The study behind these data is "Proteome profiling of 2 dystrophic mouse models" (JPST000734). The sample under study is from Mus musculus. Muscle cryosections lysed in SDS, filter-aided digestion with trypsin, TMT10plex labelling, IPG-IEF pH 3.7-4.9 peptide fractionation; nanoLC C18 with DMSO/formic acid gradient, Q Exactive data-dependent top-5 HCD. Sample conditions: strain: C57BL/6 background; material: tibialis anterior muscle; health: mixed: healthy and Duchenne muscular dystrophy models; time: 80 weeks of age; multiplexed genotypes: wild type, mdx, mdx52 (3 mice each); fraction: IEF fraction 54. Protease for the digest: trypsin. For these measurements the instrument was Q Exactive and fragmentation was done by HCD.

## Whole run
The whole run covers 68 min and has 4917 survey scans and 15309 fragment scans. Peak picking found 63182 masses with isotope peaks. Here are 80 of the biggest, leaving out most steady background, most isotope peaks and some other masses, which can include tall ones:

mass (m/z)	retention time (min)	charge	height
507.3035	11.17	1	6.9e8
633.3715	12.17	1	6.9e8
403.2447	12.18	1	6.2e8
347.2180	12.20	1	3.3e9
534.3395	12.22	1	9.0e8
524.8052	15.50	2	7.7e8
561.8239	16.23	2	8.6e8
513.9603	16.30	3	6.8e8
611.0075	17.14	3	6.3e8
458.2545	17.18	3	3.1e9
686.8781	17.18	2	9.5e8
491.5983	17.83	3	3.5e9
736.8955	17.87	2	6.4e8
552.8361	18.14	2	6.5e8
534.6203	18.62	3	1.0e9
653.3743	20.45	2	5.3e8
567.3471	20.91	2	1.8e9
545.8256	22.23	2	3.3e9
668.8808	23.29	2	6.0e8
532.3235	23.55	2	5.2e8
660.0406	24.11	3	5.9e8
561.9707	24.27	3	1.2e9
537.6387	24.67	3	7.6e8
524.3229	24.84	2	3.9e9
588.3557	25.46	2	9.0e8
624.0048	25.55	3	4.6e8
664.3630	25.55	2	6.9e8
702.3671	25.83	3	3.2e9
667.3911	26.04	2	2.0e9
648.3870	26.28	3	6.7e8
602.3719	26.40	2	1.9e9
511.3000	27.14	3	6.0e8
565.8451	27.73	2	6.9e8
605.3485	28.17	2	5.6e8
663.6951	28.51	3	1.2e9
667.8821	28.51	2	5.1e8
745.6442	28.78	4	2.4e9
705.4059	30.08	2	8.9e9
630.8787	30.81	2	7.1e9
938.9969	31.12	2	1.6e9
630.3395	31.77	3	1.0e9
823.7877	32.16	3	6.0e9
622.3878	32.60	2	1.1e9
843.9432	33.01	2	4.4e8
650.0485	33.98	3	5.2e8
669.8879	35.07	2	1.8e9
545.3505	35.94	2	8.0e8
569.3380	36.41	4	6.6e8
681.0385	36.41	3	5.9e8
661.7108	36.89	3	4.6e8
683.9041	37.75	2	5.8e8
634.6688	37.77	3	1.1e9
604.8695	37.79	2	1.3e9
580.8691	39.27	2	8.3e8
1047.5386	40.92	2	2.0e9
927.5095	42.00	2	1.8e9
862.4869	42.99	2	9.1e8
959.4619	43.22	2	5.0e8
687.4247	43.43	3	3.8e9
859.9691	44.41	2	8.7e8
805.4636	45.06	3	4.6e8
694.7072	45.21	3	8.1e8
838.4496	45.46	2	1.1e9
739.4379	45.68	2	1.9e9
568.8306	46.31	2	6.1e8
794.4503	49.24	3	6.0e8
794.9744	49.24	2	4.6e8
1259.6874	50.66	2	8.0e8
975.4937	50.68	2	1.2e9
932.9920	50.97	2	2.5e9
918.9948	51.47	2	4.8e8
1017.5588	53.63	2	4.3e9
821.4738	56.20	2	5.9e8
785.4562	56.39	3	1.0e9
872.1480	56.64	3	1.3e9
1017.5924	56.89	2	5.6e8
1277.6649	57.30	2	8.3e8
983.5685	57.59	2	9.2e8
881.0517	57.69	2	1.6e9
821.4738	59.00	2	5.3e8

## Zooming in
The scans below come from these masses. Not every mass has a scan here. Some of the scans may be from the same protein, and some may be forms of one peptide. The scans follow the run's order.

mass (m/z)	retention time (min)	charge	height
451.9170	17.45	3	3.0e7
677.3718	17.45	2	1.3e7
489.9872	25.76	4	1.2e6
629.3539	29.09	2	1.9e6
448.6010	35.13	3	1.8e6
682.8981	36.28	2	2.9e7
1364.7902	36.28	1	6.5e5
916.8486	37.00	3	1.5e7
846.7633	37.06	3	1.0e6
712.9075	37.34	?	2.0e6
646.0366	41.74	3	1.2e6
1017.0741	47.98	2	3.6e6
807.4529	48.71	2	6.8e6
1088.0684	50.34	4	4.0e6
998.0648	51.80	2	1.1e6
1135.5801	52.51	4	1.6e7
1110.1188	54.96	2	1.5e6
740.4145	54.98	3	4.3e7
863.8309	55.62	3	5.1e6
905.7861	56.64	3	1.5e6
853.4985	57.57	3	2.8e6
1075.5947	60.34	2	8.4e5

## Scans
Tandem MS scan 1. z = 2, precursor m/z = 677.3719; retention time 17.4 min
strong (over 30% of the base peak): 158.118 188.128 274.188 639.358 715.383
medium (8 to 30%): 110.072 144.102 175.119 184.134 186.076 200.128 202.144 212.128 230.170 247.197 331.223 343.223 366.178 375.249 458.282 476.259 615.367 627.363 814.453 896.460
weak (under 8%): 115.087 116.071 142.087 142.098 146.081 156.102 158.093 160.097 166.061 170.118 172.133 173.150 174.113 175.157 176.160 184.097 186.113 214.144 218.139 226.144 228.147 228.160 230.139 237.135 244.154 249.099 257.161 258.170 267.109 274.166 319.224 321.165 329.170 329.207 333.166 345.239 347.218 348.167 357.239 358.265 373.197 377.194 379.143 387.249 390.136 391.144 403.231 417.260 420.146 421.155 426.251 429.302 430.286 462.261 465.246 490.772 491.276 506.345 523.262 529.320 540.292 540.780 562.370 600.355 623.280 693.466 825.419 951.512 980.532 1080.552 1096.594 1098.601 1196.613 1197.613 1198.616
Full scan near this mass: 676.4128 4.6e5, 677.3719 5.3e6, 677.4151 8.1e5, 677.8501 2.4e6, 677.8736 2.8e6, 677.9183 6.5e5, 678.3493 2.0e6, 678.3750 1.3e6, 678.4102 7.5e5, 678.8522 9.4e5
Peptide call: (tmt)-K(succ)AADVHEVR
Est. probability: 90%
From: Pyruvate kinase PKM (Pkm, P52480)
Matched peaks: 110.07 = H immonium, 158.09 = y1-NH3, 175.12 = y1, 230.17 = cleaved tag, 257.16 = y2-NH3, 274.19 = y2, 348.17 = int VHE-H2O, 366.18 = int VHE, 403.23 = y3, 430.29 = a1, 458.28 = b1, 465.25 = int VHEV, 476.26 = b6^2+, 523.26 = y4-NH3, 529.32 = b2, 540.29 = y4, 540.78 = b7^2+, 600.36 = b3, 639.36 = y5, 715.38 = b4, 814.45 = b5, 825.42 = y7, 896.46 = y8, 951.51 = b6, 1080.55 = b7

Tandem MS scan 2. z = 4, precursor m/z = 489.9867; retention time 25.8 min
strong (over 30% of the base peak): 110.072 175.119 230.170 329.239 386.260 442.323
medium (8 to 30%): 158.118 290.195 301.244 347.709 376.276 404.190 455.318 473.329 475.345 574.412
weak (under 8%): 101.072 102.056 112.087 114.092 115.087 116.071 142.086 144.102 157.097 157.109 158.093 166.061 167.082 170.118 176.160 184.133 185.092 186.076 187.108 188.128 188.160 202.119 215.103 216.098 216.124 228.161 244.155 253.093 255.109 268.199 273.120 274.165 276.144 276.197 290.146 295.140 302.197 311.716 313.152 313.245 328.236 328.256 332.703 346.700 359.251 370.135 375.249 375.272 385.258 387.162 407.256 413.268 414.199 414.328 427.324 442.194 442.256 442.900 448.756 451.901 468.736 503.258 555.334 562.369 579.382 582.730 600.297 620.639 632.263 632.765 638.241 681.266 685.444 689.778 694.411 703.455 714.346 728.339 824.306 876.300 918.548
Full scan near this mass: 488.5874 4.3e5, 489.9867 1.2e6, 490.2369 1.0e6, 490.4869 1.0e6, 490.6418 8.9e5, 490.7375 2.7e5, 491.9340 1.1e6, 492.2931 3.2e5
Peptide call: no confident match

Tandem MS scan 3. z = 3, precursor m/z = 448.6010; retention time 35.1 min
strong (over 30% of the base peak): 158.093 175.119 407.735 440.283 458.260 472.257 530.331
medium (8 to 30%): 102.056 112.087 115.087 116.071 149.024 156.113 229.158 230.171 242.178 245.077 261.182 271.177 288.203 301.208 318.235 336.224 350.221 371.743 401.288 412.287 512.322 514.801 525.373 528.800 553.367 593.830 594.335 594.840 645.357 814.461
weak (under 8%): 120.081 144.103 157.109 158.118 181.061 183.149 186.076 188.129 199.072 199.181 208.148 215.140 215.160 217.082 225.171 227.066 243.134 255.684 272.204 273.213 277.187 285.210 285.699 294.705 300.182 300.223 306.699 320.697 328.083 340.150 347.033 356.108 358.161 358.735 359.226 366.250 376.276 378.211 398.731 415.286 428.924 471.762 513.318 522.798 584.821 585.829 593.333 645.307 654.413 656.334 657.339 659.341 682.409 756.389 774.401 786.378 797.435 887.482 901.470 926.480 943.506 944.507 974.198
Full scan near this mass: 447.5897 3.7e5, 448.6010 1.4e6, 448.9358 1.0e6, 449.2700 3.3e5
Peptide call: (tmt)-ARLEDELLR
Est. probability: 99%
From: Synemin (Synm, Q70IV5)
Matched peaks: 102.06 = E immonium, 112.09 = R-NH3 immonium, 157.11 = y1-H2O, 158.09 = y1-NH3, 175.12 = y1, 215.14 = int LE-CO, 217.08 = int ED-CO, 227.07 = int ED-H2O, 229.16 = b2^2+, 230.17 = cleaved tag, 243.13 = int LE, 245.08 = int ED, 271.18 = y2-NH3, 273.21 = a1, 277.19 = b3-NH3^2+, 285.70 = b3^2+, 288.20 = y2, 301.21 = b1, 340.15 = int LED-H2O, 350.22 = b4^2+, 358.16 = int LED, 398.73 = b5-H2O^2+, 401.29 = y3, 407.74 = b5^2+, 440.28 = b2-NH3, 472.26 = b6^2+, 512.32 = y4-H2O, 528.80 = b7^2+, 530.33 = y4, 553.37 = b3-NH3, 645.36 = y5, 682.41 = b4-NH3, 756.39 = y6-H2O, 774.40 = y6, 797.44 = b5-NH3, 814.46 = b5, 887.48 = y7, 926.48 = b6-NH3, 943.51 = b6, 944.51 = b6 isotope

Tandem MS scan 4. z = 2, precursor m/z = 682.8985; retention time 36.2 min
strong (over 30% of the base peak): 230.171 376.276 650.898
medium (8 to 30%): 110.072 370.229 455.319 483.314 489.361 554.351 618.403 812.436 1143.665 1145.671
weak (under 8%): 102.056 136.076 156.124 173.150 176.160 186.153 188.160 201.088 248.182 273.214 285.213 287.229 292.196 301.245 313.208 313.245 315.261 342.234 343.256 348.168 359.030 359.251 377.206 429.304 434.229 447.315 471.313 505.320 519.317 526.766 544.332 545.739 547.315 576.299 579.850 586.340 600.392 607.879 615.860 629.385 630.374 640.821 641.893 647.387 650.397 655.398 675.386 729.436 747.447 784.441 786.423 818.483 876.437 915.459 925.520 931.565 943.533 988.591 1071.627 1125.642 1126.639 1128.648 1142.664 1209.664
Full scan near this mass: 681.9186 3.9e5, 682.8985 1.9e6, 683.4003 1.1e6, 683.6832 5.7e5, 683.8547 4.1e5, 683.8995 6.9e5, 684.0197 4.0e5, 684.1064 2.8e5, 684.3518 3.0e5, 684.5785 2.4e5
Peptide call: (tmt)-M(ox)GLAEEIK(tmt)
Est. probability: 99%
From: Acetyl-CoA carboxylase 2 (Acacb, E9Q4Z2)
Matched peaks: 102.06 = E immonium, 230.17 = cleaved tag, 359.25 = y1-NH3, 370.23 = b2-CH4SO, 376.28 = y1, 377.21 = b1, 434.23 = b2, 483.31 = b3-CH4SO, 489.36 = y2, 519.32 = a3, 547.32 = b3, 554.35 = b4-CH4SO, 600.39 = y3-H2O, 618.40 = y3, 650.90 = parent-CH4SO^2+, 729.44 = y4-H2O, 747.45 = y4, 812.44 = b6-CH4SO, 818.48 = y5, 876.44 = b6, 925.52 = b7-CH4SO, 931.57 = y6, 988.59 = y7

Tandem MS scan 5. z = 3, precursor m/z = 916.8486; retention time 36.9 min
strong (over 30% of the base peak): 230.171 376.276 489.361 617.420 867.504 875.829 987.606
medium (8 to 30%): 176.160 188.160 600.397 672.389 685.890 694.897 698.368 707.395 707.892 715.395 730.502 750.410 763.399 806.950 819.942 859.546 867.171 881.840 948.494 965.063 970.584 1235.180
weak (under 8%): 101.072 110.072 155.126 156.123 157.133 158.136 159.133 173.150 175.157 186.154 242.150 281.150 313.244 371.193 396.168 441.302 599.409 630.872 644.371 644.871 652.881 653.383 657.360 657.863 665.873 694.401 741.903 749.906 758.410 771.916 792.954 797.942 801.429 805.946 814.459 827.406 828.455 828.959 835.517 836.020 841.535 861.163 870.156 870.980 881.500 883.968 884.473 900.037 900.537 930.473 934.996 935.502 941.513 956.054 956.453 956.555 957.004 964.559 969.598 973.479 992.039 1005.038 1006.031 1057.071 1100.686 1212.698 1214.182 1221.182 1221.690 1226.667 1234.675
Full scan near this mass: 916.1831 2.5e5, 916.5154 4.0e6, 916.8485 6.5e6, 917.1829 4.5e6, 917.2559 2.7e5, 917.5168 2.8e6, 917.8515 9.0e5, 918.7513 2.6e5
Peptide call: unassigned

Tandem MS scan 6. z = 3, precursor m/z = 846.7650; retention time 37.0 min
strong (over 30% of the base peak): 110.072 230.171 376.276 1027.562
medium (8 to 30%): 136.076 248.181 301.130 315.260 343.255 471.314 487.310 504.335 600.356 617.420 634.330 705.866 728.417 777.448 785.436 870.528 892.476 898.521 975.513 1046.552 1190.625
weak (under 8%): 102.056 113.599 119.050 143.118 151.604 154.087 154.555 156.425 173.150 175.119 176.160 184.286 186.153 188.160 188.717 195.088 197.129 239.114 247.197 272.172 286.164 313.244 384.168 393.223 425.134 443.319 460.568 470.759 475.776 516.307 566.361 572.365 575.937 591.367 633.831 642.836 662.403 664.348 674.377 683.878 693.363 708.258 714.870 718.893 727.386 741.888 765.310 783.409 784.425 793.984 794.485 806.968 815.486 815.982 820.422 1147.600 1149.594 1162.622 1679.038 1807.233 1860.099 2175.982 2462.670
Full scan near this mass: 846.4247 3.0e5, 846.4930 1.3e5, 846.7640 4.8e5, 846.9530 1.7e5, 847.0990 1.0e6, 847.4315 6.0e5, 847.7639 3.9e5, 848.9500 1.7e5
Peptide call: (tmt)-IQEQGIEYHTAM(ox)DC(cam)LQK(tmt)
Est. probability: 99%
From: A-kinase anchor protein 9 (Akap9, Q70FJ1)
Matched peaks: 102.06 = E immonium, 110.07 = H immonium, 136.08 = Y immonium, 230.17 = cleaved tag, 239.11 = int HT, 301.13 = int YH, 315.26 = a1, 343.26 = b1, 376.28 = y1, 443.32 = a2, 471.31 = b2, 487.31 = y2-NH3, 504.34 = y2, 572.37 = a3, 600.36 = b3, 617.42 = y3, 664.35 = b9^2+, 705.87 = b10-H2O^2+, 714.87 = b10^2+, 728.42 = b4, 777.45 = y4, 785.44 = b5, 870.53 = a6, 892.48 = y5, 898.52 = b6, 975.51 = y6-CH4SO, 1027.56 = b7, 1046.55 = y7-CH4SO, 1147.60 = y8-CH4SO, 1190.63 = b8

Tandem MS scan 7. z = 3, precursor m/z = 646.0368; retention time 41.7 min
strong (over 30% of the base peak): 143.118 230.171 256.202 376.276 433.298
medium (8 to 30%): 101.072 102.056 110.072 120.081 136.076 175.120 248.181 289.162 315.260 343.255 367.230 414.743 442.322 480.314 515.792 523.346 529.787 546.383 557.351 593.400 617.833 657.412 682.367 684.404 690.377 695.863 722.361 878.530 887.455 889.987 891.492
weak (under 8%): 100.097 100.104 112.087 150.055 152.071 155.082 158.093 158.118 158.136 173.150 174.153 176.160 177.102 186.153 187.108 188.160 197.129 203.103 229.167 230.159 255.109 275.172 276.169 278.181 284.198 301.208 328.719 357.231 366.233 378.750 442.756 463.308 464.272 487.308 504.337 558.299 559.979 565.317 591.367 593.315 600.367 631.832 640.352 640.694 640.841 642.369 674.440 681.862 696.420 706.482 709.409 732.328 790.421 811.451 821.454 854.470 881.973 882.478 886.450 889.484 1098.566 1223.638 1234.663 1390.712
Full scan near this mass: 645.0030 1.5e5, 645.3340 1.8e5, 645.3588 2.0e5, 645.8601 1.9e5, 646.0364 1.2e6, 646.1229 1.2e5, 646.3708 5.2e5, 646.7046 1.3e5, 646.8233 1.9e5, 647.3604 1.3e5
Peptide call: (tmt)-LVDRDTEGFQIGK(tmt)
Est. probability: 99%
From: Short/branched chain specific acyl-CoA dehydrogenase, mitochondrial (Acadsb, Q9DBL1)
Matched peaks: 101.07 = Q immonium, 102.06 = E immonium, 112.09 = R-NH3 immonium, 120.08 = F immonium, 230.17 = cleaved tag, 315.26 = a1, 343.26 = b1, 357.23 = b4^2+, 376.28 = y1, 414.74 = b5^2+, 433.30 = y2, 442.32 = b2, 529.79 = b7^2+, 546.38 = y3, 557.35 = b3, 558.30 = b8^2+, 631.83 = b9^2+, 657.41 = y4-NH3, 674.44 = y4, 681.86 = y10-NH3^2+, 682.37 = y10-NH3^2+ isotope, 690.38 = y10^2+, 695.86 = b10^2+, 696.42 = b4-NH3, 811.45 = b5-NH3, 878.53 = y6, 1098.57 = b8-NH3, 1223.64 = y9, 1390.71 = b10

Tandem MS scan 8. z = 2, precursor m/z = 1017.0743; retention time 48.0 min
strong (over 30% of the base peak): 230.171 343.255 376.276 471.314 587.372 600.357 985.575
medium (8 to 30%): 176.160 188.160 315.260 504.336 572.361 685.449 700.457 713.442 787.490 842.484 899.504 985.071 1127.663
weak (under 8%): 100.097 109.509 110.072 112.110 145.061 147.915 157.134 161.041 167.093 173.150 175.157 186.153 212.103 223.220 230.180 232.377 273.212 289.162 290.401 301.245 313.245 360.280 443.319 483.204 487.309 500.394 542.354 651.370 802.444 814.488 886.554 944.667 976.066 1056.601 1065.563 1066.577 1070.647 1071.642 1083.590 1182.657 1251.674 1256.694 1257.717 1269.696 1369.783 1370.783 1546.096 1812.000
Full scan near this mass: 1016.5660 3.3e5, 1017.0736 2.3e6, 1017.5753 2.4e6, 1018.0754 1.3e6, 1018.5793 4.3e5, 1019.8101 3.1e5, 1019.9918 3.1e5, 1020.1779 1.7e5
Peptide call: (tmt)-LQELEGPSVSIM(ox)QK(tmt)
Est. probability: 99%
From: Collagen alpha-1(XIV) chain (Col14a1, Q80X19)
Matched peaks: 230.17 = cleaved tag, 315.26 = a1, 343.26 = b1, 376.28 = y1, 443.32 = a2, 471.31 = b2, 487.31 = y2-NH3, 504.34 = y2, 572.36 = a3, 587.37 = y3-CH4SO, 600.36 = b3, 651.37 = y3, 685.45 = a4, 700.46 = y4-CH4SO, 713.44 = b4, 787.49 = y5-CH4SO, 814.49 = a5, 842.48 = b5, 886.55 = y6-CH4SO, 899.50 = b6, 985.07 = parent-CH4SO^2+, 985.58 = parent-CH4SO^2+ isotope, 1070.65 = y8-CH4SO, 1071.64 = y8-CH4SO isotope, 1083.59 = b8, 1127.66 = y9-CH4SO, 1182.66 = b9, 1251.67 = b10-H2O, 1269.70 = b10, 1369.78 = y11-CH4SO

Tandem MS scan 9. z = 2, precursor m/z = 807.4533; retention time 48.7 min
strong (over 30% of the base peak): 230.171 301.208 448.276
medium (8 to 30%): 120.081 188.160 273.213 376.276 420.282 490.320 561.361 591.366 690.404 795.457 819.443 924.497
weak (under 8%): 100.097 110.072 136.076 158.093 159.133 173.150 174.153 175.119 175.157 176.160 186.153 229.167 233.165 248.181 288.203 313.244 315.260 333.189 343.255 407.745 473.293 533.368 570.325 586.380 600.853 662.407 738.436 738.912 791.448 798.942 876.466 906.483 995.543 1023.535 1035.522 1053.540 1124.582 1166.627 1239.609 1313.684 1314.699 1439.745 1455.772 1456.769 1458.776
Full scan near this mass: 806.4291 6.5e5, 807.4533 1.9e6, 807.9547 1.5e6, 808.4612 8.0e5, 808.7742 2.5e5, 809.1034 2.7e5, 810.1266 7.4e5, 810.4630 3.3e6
Peptide call: (tmt)-AFLEEGFTNK(tmt)
Est. probability: 99%
From: Guanylate-binding protein 9 (Gbp9, Q8BTS3)
Matched peaks: 120.08 = F immonium, 230.17 = cleaved tag, 273.21 = a1, 301.21 = b1, 376.28 = y1, 420.28 = a2, 448.28 = b2, 473.29 = y2-NH3, 490.32 = y2, 533.37 = a3, 561.36 = b3, 591.37 = y3, 662.41 = a4, 690.40 = b4, 738.44 = y4, 791.45 = a5, 795.46 = y5, 798.94 = parent-NH3^2+, 819.44 = b5, 876.47 = b6, 906.48 = y6-H2O, 924.50 = y6, 995.54 = a7, 1023.54 = b7, 1035.52 = y7-H2O, 1053.54 = y7, 1124.58 = b8, 1166.63 = y8, 1313.68 = y9, 1314.70 = y9 isotope

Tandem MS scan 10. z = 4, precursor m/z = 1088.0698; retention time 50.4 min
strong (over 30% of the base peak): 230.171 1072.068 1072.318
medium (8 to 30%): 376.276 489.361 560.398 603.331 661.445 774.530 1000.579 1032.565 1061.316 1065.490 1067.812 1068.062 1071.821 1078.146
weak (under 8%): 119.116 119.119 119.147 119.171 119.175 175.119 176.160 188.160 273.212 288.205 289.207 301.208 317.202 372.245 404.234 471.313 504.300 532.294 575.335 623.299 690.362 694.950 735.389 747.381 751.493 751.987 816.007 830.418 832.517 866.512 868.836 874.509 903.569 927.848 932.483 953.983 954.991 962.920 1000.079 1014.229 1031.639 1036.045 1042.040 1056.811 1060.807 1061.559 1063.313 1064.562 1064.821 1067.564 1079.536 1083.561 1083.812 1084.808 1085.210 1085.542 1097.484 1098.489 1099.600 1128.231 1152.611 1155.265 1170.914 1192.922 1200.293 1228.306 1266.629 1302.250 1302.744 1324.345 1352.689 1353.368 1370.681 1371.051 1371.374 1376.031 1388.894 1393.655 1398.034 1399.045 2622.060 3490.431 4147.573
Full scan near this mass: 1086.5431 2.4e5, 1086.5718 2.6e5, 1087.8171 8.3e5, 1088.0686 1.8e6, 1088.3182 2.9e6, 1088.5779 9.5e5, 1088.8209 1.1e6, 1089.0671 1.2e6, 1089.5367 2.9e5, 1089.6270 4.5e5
Peptide call: (tmt)-SSQASGM(ox)SEQASATC(cam)PPRDPEQVAELK(tmt)QELTALK(tmt) at M+1
Est. probability: 85%
Alternatives: (tmt)-SSQASGMSEQASATC(cam)P(ox)PRDPEQVAELK(tmt)QELTALK(tmt) at M+1 - 5%; (tmt)-SSQASGMSEQASATC(cam)PP(ox)RDPEQVAELK(tmt)QELTALK(tmt) at M+1 - 5%
Too few site-determining ions to place the modification firmly.
From: General vesicular transport factor p115 (Uso1, Q9Z1Z0)
Matched peaks under the best match: 230.17 = cleaved tag, 289.21 = a1, 317.20 = b1, 376.28 = y1, 404.23 = b2, 489.36 = y2, 504.30 = a3, 532.29 = b3, 560.40 = y3, 575.34 = a4, 603.33 = b4, 661.45 = y4, 690.36 = b5, 694.95 = y8^2+, 747.38 = b6, 751.49 = y9^2+, 774.53 = y5, 816.01 = y10^2+, 830.42 = b7-CH4SO, 903.57 = y6, 954.99 = y31^4+, 1031.64 = y7, 1071.82 = parent-CH4SO^4+, 1072.07 = parent-CH4SO^4+ isotope, 1072.32 = parent-CH4SO^4+ 2nd isotope, 1078.15 = y15^2+, 1083.56 = parent-NH3^4+, 1083.81 = parent-NH3^4+ isotope, 1097.48 = b19^2+, 1302.25 = y19-NH3^2+, 1302.74 = y19-NH3^2+ isotope, 1388.89 = y8

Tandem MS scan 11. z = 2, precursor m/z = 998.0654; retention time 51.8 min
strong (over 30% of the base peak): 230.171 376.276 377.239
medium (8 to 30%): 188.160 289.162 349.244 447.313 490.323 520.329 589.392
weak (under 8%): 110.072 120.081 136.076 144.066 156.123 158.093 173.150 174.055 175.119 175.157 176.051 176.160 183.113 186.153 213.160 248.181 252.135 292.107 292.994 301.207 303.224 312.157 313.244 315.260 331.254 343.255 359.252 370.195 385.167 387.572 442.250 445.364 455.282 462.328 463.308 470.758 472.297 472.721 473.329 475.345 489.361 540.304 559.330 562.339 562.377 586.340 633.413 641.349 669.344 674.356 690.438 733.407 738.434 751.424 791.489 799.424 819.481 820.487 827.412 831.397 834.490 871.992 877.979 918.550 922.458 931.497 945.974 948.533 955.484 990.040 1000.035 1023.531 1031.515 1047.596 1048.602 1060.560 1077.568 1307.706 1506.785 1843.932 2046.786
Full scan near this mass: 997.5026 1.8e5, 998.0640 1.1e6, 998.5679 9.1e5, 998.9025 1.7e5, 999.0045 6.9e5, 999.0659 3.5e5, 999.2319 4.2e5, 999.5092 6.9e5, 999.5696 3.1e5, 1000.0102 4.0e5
Peptide call: (tmt)-FLVTEVENGGSLGSK(tmt)
Est. probability: 99%
From: Pyruvate kinase PKM (Pkm, P52480)
Matched peaks: 120.08 = F immonium, 230.17 = cleaved tag, 349.24 = a1, 359.25 = y1-NH3, 376.28 = y1, 377.24 = b1, 462.33 = a2, 463.31 = y2, 490.32 = b2, 520.33 = y3, 589.39 = b3, 633.41 = y4, 690.44 = b4, 791.49 = a5, 819.48 = b5, 820.49 = b5 isotope, 834.49 = y7, 918.55 = b6, 931.50 = y8-NH3, 948.53 = y8, 1047.60 = b7, 1048.60 = b7 isotope, 1077.57 = y9

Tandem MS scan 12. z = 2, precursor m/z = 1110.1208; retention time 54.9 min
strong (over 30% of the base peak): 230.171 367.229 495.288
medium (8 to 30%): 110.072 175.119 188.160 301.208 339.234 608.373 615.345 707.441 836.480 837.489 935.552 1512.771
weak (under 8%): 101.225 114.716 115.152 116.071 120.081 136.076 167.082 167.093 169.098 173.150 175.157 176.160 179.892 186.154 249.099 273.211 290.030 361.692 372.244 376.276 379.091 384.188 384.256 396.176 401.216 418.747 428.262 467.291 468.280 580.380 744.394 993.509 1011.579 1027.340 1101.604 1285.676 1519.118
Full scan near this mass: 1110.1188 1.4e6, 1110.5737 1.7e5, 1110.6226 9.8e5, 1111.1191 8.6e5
Peptide call: (tmt)-HQLVEVIGQLEETLPER
Est. probability: 99%
From: Synemin (Synm, Q70IV5)
Matched peaks: 110.07 = H immonium, 175.12 = y1, 230.17 = cleaved tag, 339.23 = a1, 367.23 = b1, 384.19 = y3-NH3, 401.22 = y3, 467.29 = a2, 495.29 = b2, 580.38 = a3, 608.37 = b3, 615.35 = y5, 707.44 = b4, 744.39 = y6, 836.48 = b5, 935.55 = b6, 1101.60 = parent-NH3^2+

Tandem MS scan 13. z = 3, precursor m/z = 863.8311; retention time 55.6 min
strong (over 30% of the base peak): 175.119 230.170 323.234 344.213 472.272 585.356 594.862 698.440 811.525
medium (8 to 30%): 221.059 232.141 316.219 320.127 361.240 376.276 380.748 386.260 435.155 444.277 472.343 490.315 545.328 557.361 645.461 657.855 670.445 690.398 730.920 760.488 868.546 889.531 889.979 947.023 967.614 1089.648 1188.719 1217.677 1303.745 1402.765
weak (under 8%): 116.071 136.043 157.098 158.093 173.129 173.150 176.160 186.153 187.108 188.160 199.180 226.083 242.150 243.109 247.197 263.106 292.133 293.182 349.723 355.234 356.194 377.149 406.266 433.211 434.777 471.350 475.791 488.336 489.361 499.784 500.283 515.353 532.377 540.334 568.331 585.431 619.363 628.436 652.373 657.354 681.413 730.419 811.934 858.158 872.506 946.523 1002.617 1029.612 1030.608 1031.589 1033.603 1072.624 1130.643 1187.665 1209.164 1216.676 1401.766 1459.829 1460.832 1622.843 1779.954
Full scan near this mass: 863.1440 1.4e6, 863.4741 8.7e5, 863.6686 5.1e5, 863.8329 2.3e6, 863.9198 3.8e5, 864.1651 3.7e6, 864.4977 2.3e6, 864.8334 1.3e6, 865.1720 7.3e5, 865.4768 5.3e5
Peptide call: (tmt)-NQLILGVM(diox)GVDVSLEDIK(tmt)R
Est. probability: 90%
From: Voltage-dependent calcium channel subunit alpha-2/delta-1 (Cacna2d1, O08532)
Matched peaks: 157.10 = int GV, 158.09 = y1-NH3, 175.12 = y1, 187.11 = int VS, 221.06 = int M(diox)G, 230.17 = cleaved tag, 242.15 = int QL, 263.11 = int VM(diox), 316.22 = a1, 320.13 = int GVM(diox), 323.23 = y3^2+, 344.21 = b1, 355.23 = int QLI, 377.15 = int GVM(diox)G, 380.75 = y4^2+, 433.21 = int LGVM(diox), 435.16 = int M(diox)GVD, 444.28 = a2, 471.35 = int IK(tmt), 472.27 = b2, 515.35 = y2-NH3, 532.38 = y2, 545.33 = y7^2+, 557.36 = a3, 568.33 = b3-NH3, 585.36 = b3, 594.86 = y8^2+, 628.44 = y3-NH3, 645.46 = y3, 652.37 = y9^2+, 670.45 = a4, 681.41 = b4-NH3, 698.44 = b4, 730.42 = y11^2+, 730.92 = y11^2+ isotope, 760.49 = y4, 811.53 = b5, 811.93 = y12^2+, 858.16 = parent-NH3^3+, 868.55 = b6, 872.51 = y5-NH3, 889.53 = y5, 889.98 = y14^2+, 946.52 = y15^2+, 947.02 = y15^2+ isotope, 967.61 = b7, 1002.62 = y6, 1072.62 = y7-NH3, 1089.65 = y7, 1130.64 = b8, 1187.67 = b9, 1188.72 = y8, 1303.75 = y9, 1401.77 = b11, 1402.77 = b11 isotope, 1459.83 = y11, 1460.83 = y11 isotope

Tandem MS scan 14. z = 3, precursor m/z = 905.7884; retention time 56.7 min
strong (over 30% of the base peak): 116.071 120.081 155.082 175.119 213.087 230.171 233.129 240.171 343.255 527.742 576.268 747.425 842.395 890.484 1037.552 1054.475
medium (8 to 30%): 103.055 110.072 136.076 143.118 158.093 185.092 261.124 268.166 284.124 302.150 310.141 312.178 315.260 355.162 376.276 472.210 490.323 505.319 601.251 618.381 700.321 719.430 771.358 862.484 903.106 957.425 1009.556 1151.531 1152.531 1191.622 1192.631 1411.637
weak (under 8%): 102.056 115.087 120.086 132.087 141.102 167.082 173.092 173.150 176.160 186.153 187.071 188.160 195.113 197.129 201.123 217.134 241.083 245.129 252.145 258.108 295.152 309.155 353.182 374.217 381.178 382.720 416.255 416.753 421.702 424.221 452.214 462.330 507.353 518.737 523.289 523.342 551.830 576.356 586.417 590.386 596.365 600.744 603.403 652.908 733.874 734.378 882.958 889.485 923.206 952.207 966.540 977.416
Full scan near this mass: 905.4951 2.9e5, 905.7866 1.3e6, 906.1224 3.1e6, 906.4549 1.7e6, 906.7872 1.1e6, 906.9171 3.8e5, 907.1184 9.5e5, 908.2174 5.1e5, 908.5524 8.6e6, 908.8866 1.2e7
Peptide call: (tmt)-LFQEE(me)FPGIPYPPDAAVEC(cam)HR
Est. probability: 90%
From: Hemopexin (Hpx, Q91X72)
Matched peaks: 102.06 = E immonium, 110.07 = H immonium, 120.08 = F immonium, 136.08 = Y immonium, 155.08 = int PG, 158.09 = y1-NH3, 175.12 = y1, 185.09 = int PD-CO, 187.07 = int DA, 195.11 = int PP, 213.09 = int PD, 217.13 = int FP-CO, 230.17 = cleaved tag, 233.13 = int PY-CO, 245.13 = int FP, 258.11 = int QE, 261.12 = int PY, 268.17 = int PGI, 284.12 = int PDA, 295.15 = y2-NH3, 302.15 = int FPG, 310.14 = int PPD, 312.18 = y2, 315.26 = a1, 343.26 = b1, 355.16 = int PDAA, 381.18 = int PPDA, 421.70 = y7^2+, 452.21 = int PPDAA, 462.33 = a2, 472.21 = y3, 490.32 = b2, 518.74 = y9-H2O^2+, 527.74 = y9^2+, 576.27 = y10^2+, 590.39 = a3, 601.25 = y4, 618.38 = b3, 700.32 = y5, 719.43 = a4, 747.43 = b4, 771.36 = y6, 842.40 = y7, 862.48 = a5, 890.48 = b5, 957.43 = y8, 1009.56 = a6, 1037.55 = b6, 1054.48 = y9, 1151.53 = y10, 1152.53 = y10 isotope, 1191.62 = b8, 1192.63 = b8 isotope, 1411.64 = y12

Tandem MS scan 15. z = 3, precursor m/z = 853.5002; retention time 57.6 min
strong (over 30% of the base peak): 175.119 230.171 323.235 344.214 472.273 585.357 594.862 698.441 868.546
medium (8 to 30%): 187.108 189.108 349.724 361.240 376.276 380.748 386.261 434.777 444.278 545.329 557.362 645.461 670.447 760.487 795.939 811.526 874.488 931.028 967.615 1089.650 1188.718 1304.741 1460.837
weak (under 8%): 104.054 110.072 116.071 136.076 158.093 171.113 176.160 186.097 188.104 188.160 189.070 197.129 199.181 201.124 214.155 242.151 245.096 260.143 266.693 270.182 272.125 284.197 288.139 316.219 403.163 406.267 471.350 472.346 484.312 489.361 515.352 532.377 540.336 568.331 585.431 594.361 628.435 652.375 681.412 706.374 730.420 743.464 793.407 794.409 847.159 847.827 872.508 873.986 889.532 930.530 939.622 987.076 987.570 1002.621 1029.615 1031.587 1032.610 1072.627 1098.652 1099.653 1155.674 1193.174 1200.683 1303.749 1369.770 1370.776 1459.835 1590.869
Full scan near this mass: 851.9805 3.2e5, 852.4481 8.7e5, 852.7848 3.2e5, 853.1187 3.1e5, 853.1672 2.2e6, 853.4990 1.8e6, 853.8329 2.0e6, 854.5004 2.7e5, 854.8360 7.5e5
Peptide call: (tmt)-NQLILGVMGVDVSLEDIK(tmt)R at M+1
Est. probability: 99%
From: Voltage-dependent calcium channel subunit alpha-2/delta-1 (Cacna2d1, O08532)
Matched peaks: 104.05 = M immonium, 158.09 = y1-NH3, 171.11 = int LG, 175.12 = y1, 187.11 = int VS, 189.07 = int MG, 201.12 = int SL, 214.16 = int QL-CO, 230.17 = cleaved tag, 242.15 = int QL, 266.69 = y2^2+, 270.18 = int LGV, 272.13 = int GVD, 284.20 = int ILG, 288.14 = int GVM, 316.22 = a1, 323.24 = y3^2+, 344.21 = b1, 380.75 = y4^2+, 403.16 = int MGVD, 444.28 = a2, 471.35 = int IK(tmt), 472.27 = b2, 515.35 = y2-NH3, 532.38 = y2, 545.33 = y7^2+, 557.36 = a3, 568.33 = b3-NH3, 585.36 = b3, 594.86 = y8^2+, 628.44 = y3-NH3, 645.46 = y3, 652.38 = y9^2+, 670.45 = a4, 681.41 = b4-NH3, 698.44 = b4, 730.42 = y11^2+, 743.46 = y4-NH3, 760.49 = y4, 795.94 = y12^2+, 811.53 = b5, 847.16 = parent-H2O^3+, 868.55 = b6, 872.51 = y5-NH3, 873.99 = y14^2+, 874.49 = y14^2+ isotope, 889.53 = y5, 930.53 = y15^2+, 931.03 = y15^2+ isotope, 939.62 = a7, 967.62 = b7, 987.08 = y16^2+, 987.57 = y16^2+ isotope, 1002.62 = y6, 1072.63 = y7-NH3, 1089.65 = y7, 1098.65 = b8, 1099.65 = b8 isotope, 1155.67 = b9, 1188.72 = y8, 1303.75 = y9, 1369.77 = b11, 1370.78 = b11 isotope, 1459.84 = y11, 1460.84 = y11 isotope, 1590.87 = y12

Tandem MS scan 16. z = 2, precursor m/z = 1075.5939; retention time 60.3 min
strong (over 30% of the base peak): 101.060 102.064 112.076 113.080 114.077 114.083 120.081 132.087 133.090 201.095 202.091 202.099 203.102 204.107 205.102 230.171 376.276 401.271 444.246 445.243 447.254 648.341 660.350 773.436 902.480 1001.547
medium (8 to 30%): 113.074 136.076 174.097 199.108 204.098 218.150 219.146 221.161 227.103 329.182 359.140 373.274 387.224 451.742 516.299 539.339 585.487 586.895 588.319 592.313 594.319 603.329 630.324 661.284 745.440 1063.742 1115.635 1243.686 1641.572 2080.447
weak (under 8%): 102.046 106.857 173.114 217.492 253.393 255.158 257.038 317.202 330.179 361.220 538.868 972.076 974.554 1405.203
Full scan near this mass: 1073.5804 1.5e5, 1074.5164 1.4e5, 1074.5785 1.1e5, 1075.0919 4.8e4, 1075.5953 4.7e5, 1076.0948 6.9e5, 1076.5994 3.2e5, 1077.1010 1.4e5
Peptide call: no confident match

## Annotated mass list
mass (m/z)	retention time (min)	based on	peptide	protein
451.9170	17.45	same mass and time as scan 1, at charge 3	(tmt)-K(succ)AADVHEVR	Pkm
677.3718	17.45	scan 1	(tmt)-K(succ)AADVHEVR	Pkm
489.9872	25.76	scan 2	unknown	-
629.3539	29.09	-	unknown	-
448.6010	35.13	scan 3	(tmt)-ARLEDELLR	Synm
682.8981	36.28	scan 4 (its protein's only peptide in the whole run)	(tmt)-M(ox)GLAEEIK(tmt)	Acacb (rests on one peptide)
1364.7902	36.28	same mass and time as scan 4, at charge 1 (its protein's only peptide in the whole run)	(tmt)-M(ox)GLAEEIK(tmt)	Acacb (rests on one peptide)
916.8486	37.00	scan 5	unknown	-
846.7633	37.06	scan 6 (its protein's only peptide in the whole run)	(tmt)-IQEQGIEYHTAM(ox)DC(cam)LQK(tmt)	Akap9 (rests on one peptide)
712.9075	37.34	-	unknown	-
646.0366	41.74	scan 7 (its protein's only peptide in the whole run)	(tmt)-LVDRDTEGFQIGK(tmt)	Acadsb (rests on one peptide)
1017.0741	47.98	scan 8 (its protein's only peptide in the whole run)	(tmt)-LQELEGPSVSIM(ox)QK(tmt)	Col14a1 (rests on one peptide)
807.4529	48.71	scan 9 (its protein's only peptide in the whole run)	(tmt)-AFLEEGFTNK(tmt)	Gbp9 (rests on one peptide)
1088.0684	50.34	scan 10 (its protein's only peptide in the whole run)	(tmt)-SSQASGM(ox)SEQASATC(cam)PPRDPEQVAELK(tmt)QELTALK(tmt) at M+1 (site uncertain)	Uso1 (rests on one peptide)
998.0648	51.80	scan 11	(tmt)-FLVTEVENGGSLGSK(tmt)	Pkm
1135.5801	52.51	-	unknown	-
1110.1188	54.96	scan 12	(tmt)-HQLVEVIGQLEETLPER	Synm
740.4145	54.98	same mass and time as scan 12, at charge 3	(tmt)-HQLVEVIGQLEETLPER	Synm
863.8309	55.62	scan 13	(tmt)-NQLILGVM(diox)GVDVSLEDIK(tmt)R	Cacna2d1
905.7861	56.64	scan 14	(tmt)-LFQEE(me)FPGIPYPPDAAVEC(cam)HR	Hpx
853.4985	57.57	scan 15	(tmt)-NQLILGVMGVDVSLEDIK(tmt)R at M+1	Cacna2d1
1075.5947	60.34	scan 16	unknown	-

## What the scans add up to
- Scans 1 and 11: 2 peptides of Pyruvate kinase PKM (Pkm, P52480). These scans cover residues 192-206 and 247-255 of its 531 residues.
- Scans 3 and 12: 2 peptides of Synemin (Synm, Q70IV5). These scans cover residues 249-257 and 947-963 of its 1561 residues.